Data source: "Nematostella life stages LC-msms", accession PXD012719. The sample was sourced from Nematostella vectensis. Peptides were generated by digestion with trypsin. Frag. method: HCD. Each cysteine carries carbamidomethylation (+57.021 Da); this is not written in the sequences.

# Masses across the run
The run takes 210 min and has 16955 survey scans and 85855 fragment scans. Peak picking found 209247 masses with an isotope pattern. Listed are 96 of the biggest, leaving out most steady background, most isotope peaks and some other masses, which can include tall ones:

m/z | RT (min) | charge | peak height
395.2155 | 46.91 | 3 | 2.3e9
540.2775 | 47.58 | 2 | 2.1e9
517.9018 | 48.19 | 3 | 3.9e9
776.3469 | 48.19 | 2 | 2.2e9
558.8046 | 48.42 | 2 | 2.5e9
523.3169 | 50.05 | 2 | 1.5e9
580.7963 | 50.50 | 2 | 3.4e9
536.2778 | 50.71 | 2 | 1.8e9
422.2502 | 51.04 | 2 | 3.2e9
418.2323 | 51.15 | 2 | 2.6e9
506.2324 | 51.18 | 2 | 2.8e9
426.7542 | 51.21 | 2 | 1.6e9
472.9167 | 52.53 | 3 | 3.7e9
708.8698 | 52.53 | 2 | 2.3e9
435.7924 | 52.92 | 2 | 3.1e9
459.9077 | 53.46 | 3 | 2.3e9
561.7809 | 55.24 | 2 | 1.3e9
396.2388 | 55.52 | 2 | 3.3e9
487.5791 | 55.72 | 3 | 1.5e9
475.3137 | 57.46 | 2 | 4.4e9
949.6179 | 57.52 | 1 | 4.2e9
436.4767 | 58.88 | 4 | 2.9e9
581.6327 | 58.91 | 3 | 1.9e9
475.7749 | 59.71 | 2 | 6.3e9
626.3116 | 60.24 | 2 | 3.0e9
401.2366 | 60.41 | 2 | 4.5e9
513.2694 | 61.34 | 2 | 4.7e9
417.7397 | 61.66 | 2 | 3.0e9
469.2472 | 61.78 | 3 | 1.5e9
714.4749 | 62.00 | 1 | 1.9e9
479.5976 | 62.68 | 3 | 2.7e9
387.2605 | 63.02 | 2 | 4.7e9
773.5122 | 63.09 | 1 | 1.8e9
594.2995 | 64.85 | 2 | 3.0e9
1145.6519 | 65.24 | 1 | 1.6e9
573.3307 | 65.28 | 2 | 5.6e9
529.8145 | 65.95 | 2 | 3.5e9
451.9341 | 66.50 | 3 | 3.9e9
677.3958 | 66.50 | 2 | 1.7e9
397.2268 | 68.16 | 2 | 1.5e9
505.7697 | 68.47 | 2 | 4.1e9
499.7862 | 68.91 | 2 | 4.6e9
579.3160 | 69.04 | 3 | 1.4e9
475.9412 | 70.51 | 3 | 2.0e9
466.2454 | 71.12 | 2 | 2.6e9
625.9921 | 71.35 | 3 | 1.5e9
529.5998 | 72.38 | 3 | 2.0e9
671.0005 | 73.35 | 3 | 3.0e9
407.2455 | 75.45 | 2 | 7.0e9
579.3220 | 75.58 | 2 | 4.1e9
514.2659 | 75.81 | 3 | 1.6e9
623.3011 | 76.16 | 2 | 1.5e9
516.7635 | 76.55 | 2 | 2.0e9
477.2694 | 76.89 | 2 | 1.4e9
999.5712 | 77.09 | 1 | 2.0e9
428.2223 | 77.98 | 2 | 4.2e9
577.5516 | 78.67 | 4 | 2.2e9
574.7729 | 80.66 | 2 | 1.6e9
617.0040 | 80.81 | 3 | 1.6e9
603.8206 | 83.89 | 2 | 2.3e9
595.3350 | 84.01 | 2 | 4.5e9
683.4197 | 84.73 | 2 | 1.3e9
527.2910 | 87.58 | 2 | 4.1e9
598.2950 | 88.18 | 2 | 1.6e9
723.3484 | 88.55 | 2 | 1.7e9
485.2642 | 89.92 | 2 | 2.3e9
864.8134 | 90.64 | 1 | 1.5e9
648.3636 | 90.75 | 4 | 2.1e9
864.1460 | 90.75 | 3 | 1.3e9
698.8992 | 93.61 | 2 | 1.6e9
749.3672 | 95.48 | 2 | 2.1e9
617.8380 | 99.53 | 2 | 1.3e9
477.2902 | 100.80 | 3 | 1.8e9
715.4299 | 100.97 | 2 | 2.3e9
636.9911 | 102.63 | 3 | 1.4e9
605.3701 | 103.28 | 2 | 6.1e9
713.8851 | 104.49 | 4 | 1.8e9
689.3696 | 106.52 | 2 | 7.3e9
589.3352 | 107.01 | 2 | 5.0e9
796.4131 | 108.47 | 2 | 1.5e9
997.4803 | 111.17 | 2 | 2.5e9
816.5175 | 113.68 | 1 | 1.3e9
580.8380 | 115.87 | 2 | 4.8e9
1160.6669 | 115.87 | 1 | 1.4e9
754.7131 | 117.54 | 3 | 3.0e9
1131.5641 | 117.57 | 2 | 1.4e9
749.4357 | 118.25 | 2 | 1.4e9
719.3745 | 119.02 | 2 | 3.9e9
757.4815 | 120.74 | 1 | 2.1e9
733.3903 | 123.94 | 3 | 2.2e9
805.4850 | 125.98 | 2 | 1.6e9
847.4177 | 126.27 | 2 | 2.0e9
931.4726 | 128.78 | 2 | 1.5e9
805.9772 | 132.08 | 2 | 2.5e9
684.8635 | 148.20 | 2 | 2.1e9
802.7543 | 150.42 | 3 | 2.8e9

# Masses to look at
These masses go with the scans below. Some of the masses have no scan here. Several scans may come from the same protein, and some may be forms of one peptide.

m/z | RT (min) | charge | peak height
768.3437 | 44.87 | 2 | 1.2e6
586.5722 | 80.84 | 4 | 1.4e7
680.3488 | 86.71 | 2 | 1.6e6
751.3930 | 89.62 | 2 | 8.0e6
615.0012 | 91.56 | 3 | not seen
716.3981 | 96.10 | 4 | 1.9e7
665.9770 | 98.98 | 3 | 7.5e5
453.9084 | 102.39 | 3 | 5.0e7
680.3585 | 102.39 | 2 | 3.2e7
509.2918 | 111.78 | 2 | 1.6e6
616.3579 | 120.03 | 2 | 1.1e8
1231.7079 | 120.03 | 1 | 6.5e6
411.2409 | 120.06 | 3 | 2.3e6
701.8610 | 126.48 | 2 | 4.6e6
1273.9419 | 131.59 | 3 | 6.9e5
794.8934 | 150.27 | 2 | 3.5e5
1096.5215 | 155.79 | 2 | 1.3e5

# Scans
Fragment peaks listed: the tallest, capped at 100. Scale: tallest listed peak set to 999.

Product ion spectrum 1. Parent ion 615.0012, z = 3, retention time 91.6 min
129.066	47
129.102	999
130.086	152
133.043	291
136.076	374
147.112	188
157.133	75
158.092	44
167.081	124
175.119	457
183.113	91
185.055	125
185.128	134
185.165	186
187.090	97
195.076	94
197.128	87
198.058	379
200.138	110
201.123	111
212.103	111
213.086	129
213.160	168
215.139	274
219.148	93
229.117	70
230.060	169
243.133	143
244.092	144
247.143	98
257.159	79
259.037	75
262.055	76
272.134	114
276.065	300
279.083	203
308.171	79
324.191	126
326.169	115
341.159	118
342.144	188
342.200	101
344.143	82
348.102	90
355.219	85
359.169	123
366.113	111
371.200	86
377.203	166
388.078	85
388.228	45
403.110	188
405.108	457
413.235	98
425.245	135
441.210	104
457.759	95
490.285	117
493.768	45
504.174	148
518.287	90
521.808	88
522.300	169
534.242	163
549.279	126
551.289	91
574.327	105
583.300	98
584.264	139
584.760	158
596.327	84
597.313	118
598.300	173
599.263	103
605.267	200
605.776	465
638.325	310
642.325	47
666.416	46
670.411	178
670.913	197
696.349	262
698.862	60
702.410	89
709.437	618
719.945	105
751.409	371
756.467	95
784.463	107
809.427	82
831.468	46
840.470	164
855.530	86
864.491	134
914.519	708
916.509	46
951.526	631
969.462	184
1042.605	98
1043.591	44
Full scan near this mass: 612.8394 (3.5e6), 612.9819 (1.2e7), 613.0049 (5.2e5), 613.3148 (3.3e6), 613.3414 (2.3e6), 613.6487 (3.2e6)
Candidates:
1. CDEVIALKPDLVITEK 0.99
From: T-complex protein 1 subunit gamma (NEMVEDRAFT_v1g237354, A7SLL4)
Fragment annotation:
129.102	y1-H2O
914.519	y8
405.108	b3
276.065	b2
133.043	a1
670.913	y12^2+ isotope
147.112	y1
670.411	y12^2+
377.203	y3
130.086	y1-NH3
504.174	b4
490.285	y4
784.463	y14^2+
719.945	y13^2+
1042.605	y9
457.759	y8^2+
521.808	y9^2+

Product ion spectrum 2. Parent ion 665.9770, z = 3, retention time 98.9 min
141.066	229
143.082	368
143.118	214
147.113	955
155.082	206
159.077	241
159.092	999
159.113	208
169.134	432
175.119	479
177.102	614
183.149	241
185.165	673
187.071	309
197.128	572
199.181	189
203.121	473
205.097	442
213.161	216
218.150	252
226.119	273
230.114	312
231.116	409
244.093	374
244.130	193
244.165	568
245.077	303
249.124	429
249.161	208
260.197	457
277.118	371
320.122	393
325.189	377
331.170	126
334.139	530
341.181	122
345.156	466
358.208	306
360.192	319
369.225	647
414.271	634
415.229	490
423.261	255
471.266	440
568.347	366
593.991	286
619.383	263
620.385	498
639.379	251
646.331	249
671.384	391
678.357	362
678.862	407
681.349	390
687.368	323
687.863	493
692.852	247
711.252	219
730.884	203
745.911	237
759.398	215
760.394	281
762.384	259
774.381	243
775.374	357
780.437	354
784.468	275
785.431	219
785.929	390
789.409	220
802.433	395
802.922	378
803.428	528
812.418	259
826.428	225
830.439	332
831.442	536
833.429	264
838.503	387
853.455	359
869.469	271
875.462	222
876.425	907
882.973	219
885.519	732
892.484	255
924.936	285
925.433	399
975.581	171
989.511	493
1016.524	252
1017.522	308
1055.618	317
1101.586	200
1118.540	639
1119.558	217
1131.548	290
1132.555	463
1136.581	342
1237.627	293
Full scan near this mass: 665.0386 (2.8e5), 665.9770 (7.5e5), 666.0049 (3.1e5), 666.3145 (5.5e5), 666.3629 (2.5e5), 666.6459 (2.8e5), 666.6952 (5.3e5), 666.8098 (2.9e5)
Candidates:
1. FGDEYFTFITECKNPK 0.99
From: a variant or close relative of T-complex protein 1 subunit gamma (NEMVEDRAFT_v1g237354, A7SLL4)
Fragment annotation:
147.113	y1
876.425	y7
177.102	a2
244.165	y2
989.511	y8
205.097	b2
925.433	y15^2+ isotope
320.122	b3
775.374	y6
1136.581	y9
358.208	y3
1237.627	y10
924.936	y15^2+
646.331	y5
692.852	y11^2+
774.381	y12^2+
1119.558	y9-NH3
341.181	y3-NH3

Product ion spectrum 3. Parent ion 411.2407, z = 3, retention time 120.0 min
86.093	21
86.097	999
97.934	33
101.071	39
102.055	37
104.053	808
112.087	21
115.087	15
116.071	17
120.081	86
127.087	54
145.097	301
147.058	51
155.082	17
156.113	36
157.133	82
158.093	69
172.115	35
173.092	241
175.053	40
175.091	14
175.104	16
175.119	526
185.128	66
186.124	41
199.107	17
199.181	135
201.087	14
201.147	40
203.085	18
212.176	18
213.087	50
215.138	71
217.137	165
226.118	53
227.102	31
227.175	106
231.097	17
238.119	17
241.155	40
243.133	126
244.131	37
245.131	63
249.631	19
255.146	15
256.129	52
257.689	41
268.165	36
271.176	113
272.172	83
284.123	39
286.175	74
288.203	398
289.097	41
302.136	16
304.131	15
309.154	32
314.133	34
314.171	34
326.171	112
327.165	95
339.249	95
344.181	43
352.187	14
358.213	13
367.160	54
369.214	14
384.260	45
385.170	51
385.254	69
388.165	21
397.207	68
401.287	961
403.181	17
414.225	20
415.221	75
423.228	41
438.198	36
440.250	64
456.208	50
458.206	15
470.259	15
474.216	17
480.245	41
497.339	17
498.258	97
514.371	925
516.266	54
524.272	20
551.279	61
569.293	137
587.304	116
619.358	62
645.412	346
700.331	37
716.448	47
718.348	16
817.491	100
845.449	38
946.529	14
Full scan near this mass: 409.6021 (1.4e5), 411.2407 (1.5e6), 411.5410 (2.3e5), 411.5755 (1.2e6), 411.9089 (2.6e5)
Candidates:
1. TALETAMLLLR 0.99
From: T-complex protein 1 subunit gamma (NEMVEDRAFT_v1g237354, A7SLL4)
Fragment annotation:
86.097	immonium L/I
401.287	y3
514.371	y4
104.053	immonium M
175.119	y1
288.203	y2
645.412	y5
145.097	a2
173.092	b2
217.137	internal ML-CO
569.293	b6-H2O
199.181	internal LL-CO
243.133	internal LE
587.304	b6
271.176	y2-NH3
326.171	internal LET-H2O
227.175	internal LL
817.491	y7
498.258	b5-H2O
157.133	internal AL-CO
415.221	b4
286.175	b3
215.138	internal LE-CO
158.093	y1-NH3
397.207	b4-H2O
185.128	internal AL
245.131	internal ML
516.266	b5
213.087	internal ET-H2O
716.448	y6
384.260	y3-NH3
344.181	internal LET
257.689	y4^2+
201.147	y3^2+
284.123	internal ETA-H2O
102.055	immonium E
700.331	b7-H2O
268.165	b3-H2O
314.171	internal ALE
112.087	immonium R-NH3
203.085	internal AM
231.097	internal ET
155.082	b2-H2O
497.339	y4-NH3
302.136	internal ETA
718.348	b7
304.131	internal TAM
175.091	internal AM-CO
358.213	internal MLL

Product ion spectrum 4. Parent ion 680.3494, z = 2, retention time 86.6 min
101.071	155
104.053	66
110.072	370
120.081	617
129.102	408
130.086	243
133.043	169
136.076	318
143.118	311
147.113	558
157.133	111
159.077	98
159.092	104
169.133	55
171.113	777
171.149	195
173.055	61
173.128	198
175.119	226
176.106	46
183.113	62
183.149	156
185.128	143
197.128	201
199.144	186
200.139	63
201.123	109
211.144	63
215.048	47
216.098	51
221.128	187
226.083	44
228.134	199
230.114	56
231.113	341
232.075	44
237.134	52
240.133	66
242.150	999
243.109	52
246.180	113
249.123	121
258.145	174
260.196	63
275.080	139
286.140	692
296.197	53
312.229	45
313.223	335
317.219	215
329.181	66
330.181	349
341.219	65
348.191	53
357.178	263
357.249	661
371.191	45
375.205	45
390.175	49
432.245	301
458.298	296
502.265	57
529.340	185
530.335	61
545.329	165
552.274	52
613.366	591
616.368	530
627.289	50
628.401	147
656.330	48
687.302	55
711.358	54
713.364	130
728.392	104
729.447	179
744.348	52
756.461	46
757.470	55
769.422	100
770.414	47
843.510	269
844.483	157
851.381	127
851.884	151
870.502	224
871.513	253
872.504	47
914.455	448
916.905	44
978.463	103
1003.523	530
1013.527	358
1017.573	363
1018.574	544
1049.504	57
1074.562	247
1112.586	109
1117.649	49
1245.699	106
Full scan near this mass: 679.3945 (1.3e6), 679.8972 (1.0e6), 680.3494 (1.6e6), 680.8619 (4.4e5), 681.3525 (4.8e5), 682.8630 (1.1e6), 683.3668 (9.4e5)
Candidates:
1. GDLACNIALDAVK 0.99
From: T-complex protein 1 subunit gamma (NEMVEDRAFT_v1g237354, A7SLL4)
Fragment annotation:
286.140	b3
147.113	y1
616.368	y6
1003.523	y9
129.102	y1-H2O
432.245	y4
357.178	b4
1074.562	y10
130.086	y1-NH3
317.219	y3
729.447	y7
258.145	a3
133.043	immonium C(cam)
545.329	y5
246.180	y2
329.181	a4
173.055	b2
502.265	y9^2+
371.191	internal ALDA

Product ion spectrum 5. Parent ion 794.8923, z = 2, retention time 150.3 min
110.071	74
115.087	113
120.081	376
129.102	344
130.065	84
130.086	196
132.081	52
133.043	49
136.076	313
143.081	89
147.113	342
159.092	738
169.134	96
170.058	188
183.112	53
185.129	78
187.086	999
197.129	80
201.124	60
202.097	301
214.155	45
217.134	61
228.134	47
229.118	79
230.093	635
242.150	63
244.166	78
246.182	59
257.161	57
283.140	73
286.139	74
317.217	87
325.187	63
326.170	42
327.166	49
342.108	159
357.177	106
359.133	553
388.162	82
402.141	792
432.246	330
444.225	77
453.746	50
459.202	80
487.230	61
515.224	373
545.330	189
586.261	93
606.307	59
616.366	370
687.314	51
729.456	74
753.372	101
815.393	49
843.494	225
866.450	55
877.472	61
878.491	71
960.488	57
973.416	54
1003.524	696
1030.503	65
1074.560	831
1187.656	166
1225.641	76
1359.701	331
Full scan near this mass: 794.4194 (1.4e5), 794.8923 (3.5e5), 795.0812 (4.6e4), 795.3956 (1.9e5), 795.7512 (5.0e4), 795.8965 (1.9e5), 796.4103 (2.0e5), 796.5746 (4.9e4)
Relative to scan 4, the neutral mass is about 229.09 Da heavier. The peaks in common include that scan's y2, y3, y4, y5, y6, y7, y9 and y10. Shifted by that mass: that scan's b2 to 402.141 (b3 here), b3 to 515.224 (b4 here), b4 to 586.261 (b5 here).
Candidates:
1. [Carbamyl]-WGDLACNIALDAVK 0.90
From: T-complex protein 1 subunit gamma (NEMVEDRAFT_v1g237354, A7SLL4)
Fragment annotation:
1074.560	y10
402.141	b3
159.092	immonium W
1003.524	y9
230.093	b1
515.224	b4
616.366	y6
129.102	y1-H2O
147.113	y1
1359.701	y13
432.246	y4
202.097	a1
843.494	y8
130.086	y1-NH3
545.330	y5
1187.656	y11
357.177	internal GDLA
586.261	b5
317.217	y3
388.162	internal CNI
459.202	internal LACN
229.118	internal DL
185.129	internal LA
286.139	internal GDL
729.456	y7
487.230	a4
201.124	internal DL-CO
246.182	y2
973.416	b8
133.043	immonium C(cam)
228.134	internal NI

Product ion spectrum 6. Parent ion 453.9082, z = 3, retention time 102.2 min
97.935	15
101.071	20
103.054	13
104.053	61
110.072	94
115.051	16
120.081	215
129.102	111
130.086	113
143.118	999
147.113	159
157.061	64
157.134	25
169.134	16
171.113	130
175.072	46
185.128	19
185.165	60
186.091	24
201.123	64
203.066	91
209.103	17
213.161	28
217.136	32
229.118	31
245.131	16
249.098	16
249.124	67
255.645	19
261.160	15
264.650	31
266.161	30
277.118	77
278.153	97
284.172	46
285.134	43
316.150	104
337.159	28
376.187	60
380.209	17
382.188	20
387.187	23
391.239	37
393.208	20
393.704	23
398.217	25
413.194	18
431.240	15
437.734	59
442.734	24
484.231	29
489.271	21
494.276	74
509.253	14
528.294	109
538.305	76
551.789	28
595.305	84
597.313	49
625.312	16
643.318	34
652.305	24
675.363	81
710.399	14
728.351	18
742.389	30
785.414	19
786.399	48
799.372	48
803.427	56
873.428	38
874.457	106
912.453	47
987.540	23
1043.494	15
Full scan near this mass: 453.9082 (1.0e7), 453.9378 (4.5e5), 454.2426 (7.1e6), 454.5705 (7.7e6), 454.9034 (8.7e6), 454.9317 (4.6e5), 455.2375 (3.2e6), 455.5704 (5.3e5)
Candidates:
1. GISDLAQHFLMK 0.99
From: T-complex protein 1 subunit gamma (NEMVEDRAFT_v1g237354, A7SLL4)
Fragment annotation:
143.118	a2
120.081	immonium F
147.113	y1
171.113	b2
130.086	y1-NH3
129.102	y1-H2O
874.457	y7
316.150	internal ISD
278.153	y2
110.072	immonium H
203.066	internal SD
595.305	y10^2+
675.363	y5
538.305	y4
494.276	y8^2+
201.123	internal IS
104.053	immonium M
437.734	y7^2+
803.427	y6
786.399	y6-NH3
175.072	internal SD-CO
285.134	internal HF
391.239	y3
217.136	internal LM-CO
229.118	internal DL
484.231	internal AQHF
337.159	internal AQH
551.789	y9^2+
157.134	internal LA-CO
398.217	internal HFL
987.540	y8
387.187	internal SDLA
393.704	y6-NH3^2+
101.071	immonium Q
185.128	internal LA
413.194	internal QHF
245.131	internal LM
261.160	internal FL

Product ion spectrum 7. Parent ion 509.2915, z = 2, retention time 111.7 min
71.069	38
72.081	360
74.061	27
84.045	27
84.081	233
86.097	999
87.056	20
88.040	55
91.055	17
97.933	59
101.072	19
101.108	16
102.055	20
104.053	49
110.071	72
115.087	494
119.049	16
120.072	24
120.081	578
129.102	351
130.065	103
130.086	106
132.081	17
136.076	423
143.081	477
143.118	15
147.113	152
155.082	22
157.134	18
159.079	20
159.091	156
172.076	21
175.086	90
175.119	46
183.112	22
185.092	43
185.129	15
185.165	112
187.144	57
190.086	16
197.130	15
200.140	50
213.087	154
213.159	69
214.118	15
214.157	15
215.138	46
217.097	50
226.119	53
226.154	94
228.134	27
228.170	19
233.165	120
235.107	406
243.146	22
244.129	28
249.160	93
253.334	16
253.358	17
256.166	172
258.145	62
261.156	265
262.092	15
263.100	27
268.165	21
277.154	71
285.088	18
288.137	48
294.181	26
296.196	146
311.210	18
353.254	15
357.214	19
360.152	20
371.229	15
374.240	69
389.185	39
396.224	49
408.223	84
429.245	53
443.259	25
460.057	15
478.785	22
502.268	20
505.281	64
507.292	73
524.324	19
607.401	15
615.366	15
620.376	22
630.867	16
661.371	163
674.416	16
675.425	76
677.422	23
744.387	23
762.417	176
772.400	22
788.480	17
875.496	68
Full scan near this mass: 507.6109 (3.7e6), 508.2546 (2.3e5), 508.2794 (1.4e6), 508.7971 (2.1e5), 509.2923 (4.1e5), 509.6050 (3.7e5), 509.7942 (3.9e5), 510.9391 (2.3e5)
Candidates:
1. [Carbamyl]-VLTGVMINK 0.90
From: T-complex protein 1 subunit gamma (NEMVEDRAFT_v1g237354, A7SLL4)
Fragment annotation:
86.097	immonium L/I
115.087	a1
143.081	b1
72.081	immonium V
129.102	y1-H2O
261.156	y2
84.081	immonium K-NH3
762.417	y7
256.166	b2
661.371	y6
147.113	y1
130.086	y1-NH3
374.240	y3
875.496	y8
505.281	y4
258.145	internal TGV
187.144	internal LT-CO
429.245	y8-H2O^2+
200.140	internal IN-CO
104.053	immonium M
396.224	b4-H2O
288.137	internal GVM
215.138	internal LT
389.185	internal TGVM
244.129	y2-NH3
228.134	internal IN
74.061	immonium T
243.146	y2-H2O
87.056	immonium N
357.214	b3
228.170	a2
101.108	immonium K
197.130	internal LT-H2O
371.229	internal LTGV

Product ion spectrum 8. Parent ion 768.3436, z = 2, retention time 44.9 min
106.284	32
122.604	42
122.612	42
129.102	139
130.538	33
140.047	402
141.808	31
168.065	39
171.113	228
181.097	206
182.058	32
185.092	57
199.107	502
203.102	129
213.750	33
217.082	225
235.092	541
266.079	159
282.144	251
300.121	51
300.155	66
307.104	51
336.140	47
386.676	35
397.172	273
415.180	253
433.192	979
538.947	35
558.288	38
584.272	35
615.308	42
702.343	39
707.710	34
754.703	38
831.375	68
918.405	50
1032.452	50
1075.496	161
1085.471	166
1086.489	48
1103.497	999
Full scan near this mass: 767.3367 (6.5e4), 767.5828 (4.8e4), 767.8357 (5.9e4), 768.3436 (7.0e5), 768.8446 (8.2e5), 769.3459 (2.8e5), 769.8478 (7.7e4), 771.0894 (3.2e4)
Candidates:
1. KATGAEGSESGGAPTTD 0.99
From: T-complex protein 1 subunit gamma (NEMVEDRAFT_v1g237354, A7SLL4)
Fragment annotation:
1103.497	b13
433.192	y4
235.092	y2
199.107	internal PT
415.180	y4-H2O
282.144	internal PTT-H2O
171.113	internal PT-CO
217.082	y2-H2O
181.097	internal PT-H2O
1075.496	a13
203.102	internal TT
831.375	b9
300.155	internal PTT
185.092	internal TT-H2O
918.405	b10
1032.452	b12
336.140	y3
615.308	b7
702.343	b8
558.288	b6

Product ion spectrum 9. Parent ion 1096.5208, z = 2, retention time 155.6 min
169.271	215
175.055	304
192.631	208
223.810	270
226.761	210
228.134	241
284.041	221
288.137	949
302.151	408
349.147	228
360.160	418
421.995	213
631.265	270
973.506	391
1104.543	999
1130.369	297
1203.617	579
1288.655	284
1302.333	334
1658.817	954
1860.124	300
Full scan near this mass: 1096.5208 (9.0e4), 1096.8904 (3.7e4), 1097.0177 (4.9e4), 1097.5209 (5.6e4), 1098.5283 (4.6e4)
Candidates:
1. [Carbamyl]-MLMDPMGGIVMTNDGNAILR 0.40
2. other 0.60
From: T-complex protein 1 subunit gamma (NEMVEDRAFT_v1g237354, A7SLL4), if the peptide is right
Fragment annotation:
1104.543	y10
1658.817	y16
288.137	b2
1203.617	y11
360.160	internal LMD
973.506	y9
175.055	b1
631.265	b5
228.134	internal GGI

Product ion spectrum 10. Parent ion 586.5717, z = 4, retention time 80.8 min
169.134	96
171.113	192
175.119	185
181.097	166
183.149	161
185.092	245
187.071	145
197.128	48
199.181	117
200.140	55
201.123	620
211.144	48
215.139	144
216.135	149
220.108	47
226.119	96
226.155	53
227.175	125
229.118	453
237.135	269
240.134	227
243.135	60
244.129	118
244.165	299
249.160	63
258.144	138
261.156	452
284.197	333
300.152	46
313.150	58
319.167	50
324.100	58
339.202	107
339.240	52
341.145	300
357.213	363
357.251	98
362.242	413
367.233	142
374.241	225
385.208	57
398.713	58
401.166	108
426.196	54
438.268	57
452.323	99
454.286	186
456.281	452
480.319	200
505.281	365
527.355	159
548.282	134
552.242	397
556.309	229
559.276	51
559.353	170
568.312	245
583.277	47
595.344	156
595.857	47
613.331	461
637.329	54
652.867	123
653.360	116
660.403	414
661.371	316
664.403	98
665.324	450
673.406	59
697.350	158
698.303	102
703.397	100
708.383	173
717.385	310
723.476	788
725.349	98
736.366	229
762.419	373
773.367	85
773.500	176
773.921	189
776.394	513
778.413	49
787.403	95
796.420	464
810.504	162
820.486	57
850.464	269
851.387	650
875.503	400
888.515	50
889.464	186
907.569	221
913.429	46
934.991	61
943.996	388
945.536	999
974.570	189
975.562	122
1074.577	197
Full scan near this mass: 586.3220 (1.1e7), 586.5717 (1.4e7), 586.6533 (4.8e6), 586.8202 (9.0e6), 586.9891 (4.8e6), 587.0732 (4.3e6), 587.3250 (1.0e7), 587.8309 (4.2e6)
Candidates:
1. VEKVPGGEIEDSKVLTGVMINK with an M+1 precursor 0.99
From: T-complex protein 1 subunit gamma (NEMVEDRAFT_v1g237354, A7SLL4)
Fragment annotation:
201.123	a2
796.420	b8
613.331	b18^3+
229.118	b2
261.156	y2
456.281	b4
875.503	y8
943.996	y18^2+
762.419	y7
505.281	y4
357.213	b3
661.371	y6
717.385	y13^2+
341.145	internal PGGE
240.134	internal TGV-H2O
374.241	y3
773.921	y14^2+
974.570	y9
708.383	y13-H2O^2+
258.144	internal TGV
652.867	y12^2+
244.129	y2-NH3
339.202	b3-H2O
934.991	y18-H2O^2+
398.713	b8^2+
438.268	b4-H2O
778.413	b8-H2O

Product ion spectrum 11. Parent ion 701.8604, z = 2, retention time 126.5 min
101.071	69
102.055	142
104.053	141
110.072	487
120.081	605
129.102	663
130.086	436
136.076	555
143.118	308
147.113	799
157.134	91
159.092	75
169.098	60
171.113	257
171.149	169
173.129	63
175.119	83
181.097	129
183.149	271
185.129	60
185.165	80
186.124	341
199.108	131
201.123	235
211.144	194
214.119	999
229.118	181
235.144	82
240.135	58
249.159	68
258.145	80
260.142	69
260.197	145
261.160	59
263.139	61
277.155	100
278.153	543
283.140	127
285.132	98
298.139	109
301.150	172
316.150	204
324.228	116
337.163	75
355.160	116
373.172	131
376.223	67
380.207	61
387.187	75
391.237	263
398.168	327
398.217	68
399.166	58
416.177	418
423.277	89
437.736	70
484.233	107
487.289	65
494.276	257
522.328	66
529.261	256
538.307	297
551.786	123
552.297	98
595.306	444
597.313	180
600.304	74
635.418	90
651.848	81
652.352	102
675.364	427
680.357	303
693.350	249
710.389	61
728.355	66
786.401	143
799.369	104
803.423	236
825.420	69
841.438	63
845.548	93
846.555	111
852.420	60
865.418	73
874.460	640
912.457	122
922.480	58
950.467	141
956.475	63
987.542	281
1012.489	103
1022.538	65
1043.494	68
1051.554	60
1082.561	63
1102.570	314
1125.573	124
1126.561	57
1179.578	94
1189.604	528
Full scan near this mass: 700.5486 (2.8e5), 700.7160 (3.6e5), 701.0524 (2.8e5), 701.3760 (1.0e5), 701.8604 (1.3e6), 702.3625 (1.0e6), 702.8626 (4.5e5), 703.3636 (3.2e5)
Relative to scan 6, this peptide measures about 43.00 Da heavier. Shared peaks include scan 6's y5, y6, y7, y7^2+, y8, y8^2+, y9^2+ and y10^2+. Moved by the same mass: that scan's b2 to 214.119.
Candidates:
1. [Carbamyl]-GISDLAQHFLMK 0.85
2. other 0.15
From: T-complex protein 1 subunit gamma (NEMVEDRAFT_v1g237354, A7SLL4)
Fragment annotation:
214.119	b2
147.113	y1
129.102	y1-H2O
874.460	y7
120.081	immonium F
278.153	y2
1189.604	y10
110.072	immonium H
595.306	y10^2+
130.086	y1-NH3
675.364	y5
416.177	b4
186.124	a2
398.168	b4-H2O
1102.570	y9
538.307	y4
987.542	y8
391.237	y3
494.276	y8^2+
529.261	b5
693.350	parent-NH3^2+
803.423	y6
201.123	internal IS
316.150	internal ISD
229.118	internal DL
301.150	b3
786.401	y6-NH3
104.053	immonium M
283.140	b3-H2O
1125.573	b10
551.786	y9^2+
298.139	internal ISD-H2O
484.233	internal AQHF
1012.489	b9
652.352	y11^2+ isotope
285.132	internal HF
157.134	internal LA-CO
651.848	y11^2+
387.187	internal SDLA
337.163	internal AQH
600.304	b6
865.418	b8
437.736	y7^2+
101.071	immonium Q
260.142	y2-H2O
398.217	internal HFL
728.355	b7
173.129	internal IS-CO
185.129	internal LA
261.160	internal FL

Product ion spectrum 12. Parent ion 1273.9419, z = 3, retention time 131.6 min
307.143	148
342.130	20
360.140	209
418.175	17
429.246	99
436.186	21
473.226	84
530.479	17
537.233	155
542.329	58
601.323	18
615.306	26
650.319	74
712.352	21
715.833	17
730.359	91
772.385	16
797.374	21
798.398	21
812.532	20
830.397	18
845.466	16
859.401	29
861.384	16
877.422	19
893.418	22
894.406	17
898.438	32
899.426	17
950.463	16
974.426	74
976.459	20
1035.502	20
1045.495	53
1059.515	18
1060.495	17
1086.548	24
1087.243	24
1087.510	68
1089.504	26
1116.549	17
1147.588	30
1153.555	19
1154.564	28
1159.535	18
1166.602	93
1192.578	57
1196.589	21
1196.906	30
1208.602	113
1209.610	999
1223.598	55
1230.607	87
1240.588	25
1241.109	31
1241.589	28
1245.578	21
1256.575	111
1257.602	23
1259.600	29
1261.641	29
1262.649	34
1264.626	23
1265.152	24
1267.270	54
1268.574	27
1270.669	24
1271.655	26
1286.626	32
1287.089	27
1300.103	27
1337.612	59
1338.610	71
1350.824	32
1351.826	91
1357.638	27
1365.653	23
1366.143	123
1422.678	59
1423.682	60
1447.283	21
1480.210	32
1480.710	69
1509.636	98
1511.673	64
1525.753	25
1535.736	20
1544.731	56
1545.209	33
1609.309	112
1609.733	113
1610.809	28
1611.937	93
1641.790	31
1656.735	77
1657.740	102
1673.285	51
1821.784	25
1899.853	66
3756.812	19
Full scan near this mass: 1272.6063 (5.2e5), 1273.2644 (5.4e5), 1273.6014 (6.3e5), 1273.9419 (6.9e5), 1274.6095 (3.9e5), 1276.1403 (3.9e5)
Candidates:
1. TEELKEEDIGTGAGLFEVN[Deamidated]KFGDEYFTFITECK with an M+2 precursor 0.90
From: a variant or close relative of T-complex protein 1 subunit gamma (NEMVEDRAFT_v1g237354, A7SLL4)
Fragment annotation:
360.140	b3
537.233	y4
307.143	y2
1366.143	y24^2+
1657.740	y13 isotope
1509.636	y12
730.359	b6
473.226	b4
1656.735	y13
650.319	y5
974.426	b8
1338.610	y10 isotope
1480.710	y26^2+ isotope
1087.510	b9
1899.853	y15
1337.612	y10
1422.678	y25^2+
1544.731	y27^2+
1267.270	parent-H2O^3+
1045.495	y8
1673.285	y29^2+
898.438	y7
1480.210	y26^2+
1241.109	b23^2+
859.401	b7
1287.089	y22^2+
1357.638	y24-NH3^2+
1525.753	b15-H2O
436.186	y3
797.374	y6
1245.578	b11
712.352	b6-H2O
342.130	b3-H2O
1153.555	y30^3+
1059.515	a9
601.323	b5
418.175	y3-H2O
715.833	b14^2+
772.385	b15^2+

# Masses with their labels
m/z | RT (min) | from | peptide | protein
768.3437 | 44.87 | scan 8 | KATGAEGSESGGAPTTD | T-complex protein 1 subunit gamma (A7SLL4)
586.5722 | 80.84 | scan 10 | VEKVPGGEIEDSKVLTGVMINK with an M+1 precursor | T-complex protein 1 subunit gamma (A7SLL4)
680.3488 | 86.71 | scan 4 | GDLACNIALDAVK | T-complex protein 1 subunit gamma (A7SLL4)
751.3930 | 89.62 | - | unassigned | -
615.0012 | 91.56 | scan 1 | CDEVIALKPDLVITEK | T-complex protein 1 subunit gamma (A7SLL4)
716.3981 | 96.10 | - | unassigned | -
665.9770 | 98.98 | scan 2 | FGDEYFTFITECKNPK | a variant or close relative of T-complex protein 1 subunit gamma (A7SLL4)
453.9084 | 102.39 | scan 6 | GISDLAQHFLMK | T-complex protein 1 subunit gamma (A7SLL4)
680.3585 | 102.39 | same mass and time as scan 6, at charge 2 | GISDLAQHFLMK | T-complex protein 1 subunit gamma (A7SLL4)
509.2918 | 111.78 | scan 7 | [Carbamyl]-VLTGVMINK | T-complex protein 1 subunit gamma (A7SLL4)
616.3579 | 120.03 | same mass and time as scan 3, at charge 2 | TALETAMLLLR | T-complex protein 1 subunit gamma (A7SLL4)
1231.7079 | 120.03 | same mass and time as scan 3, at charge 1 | TALETAMLLLR | T-complex protein 1 subunit gamma (A7SLL4)
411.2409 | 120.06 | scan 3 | TALETAMLLLR | T-complex protein 1 subunit gamma (A7SLL4)
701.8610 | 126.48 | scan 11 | [Carbamyl]-GISDLAQHFLMK | T-complex protein 1 subunit gamma (A7SLL4)
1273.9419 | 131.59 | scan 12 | TEELKEEDIGTGAGLFEVN[Deamidated]KFGDEYFTFITECK with an M+2 precursor | a variant or close relative of T-complex protein 1 subunit gamma (A7SLL4)
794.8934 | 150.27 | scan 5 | [Carbamyl]-WGDLACNIALDAVK | T-complex protein 1 subunit gamma (A7SLL4)
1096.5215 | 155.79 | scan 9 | [Carbamyl]-MLMDPMGGIVMTNDGNAILR (only a guess) | T-complex protein 1 subunit gamma (A7SLL4), if the peptide is right

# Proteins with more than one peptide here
- Scans 1, 2, 3, 4, 5, 6, 7, 8, 10, 11 and 12: 10 peptides of T-complex protein 1 subunit gamma (NEMVEDRAFT_v1g237354, A7SLL4) or of its close relatives. Scan 9 may belong here too.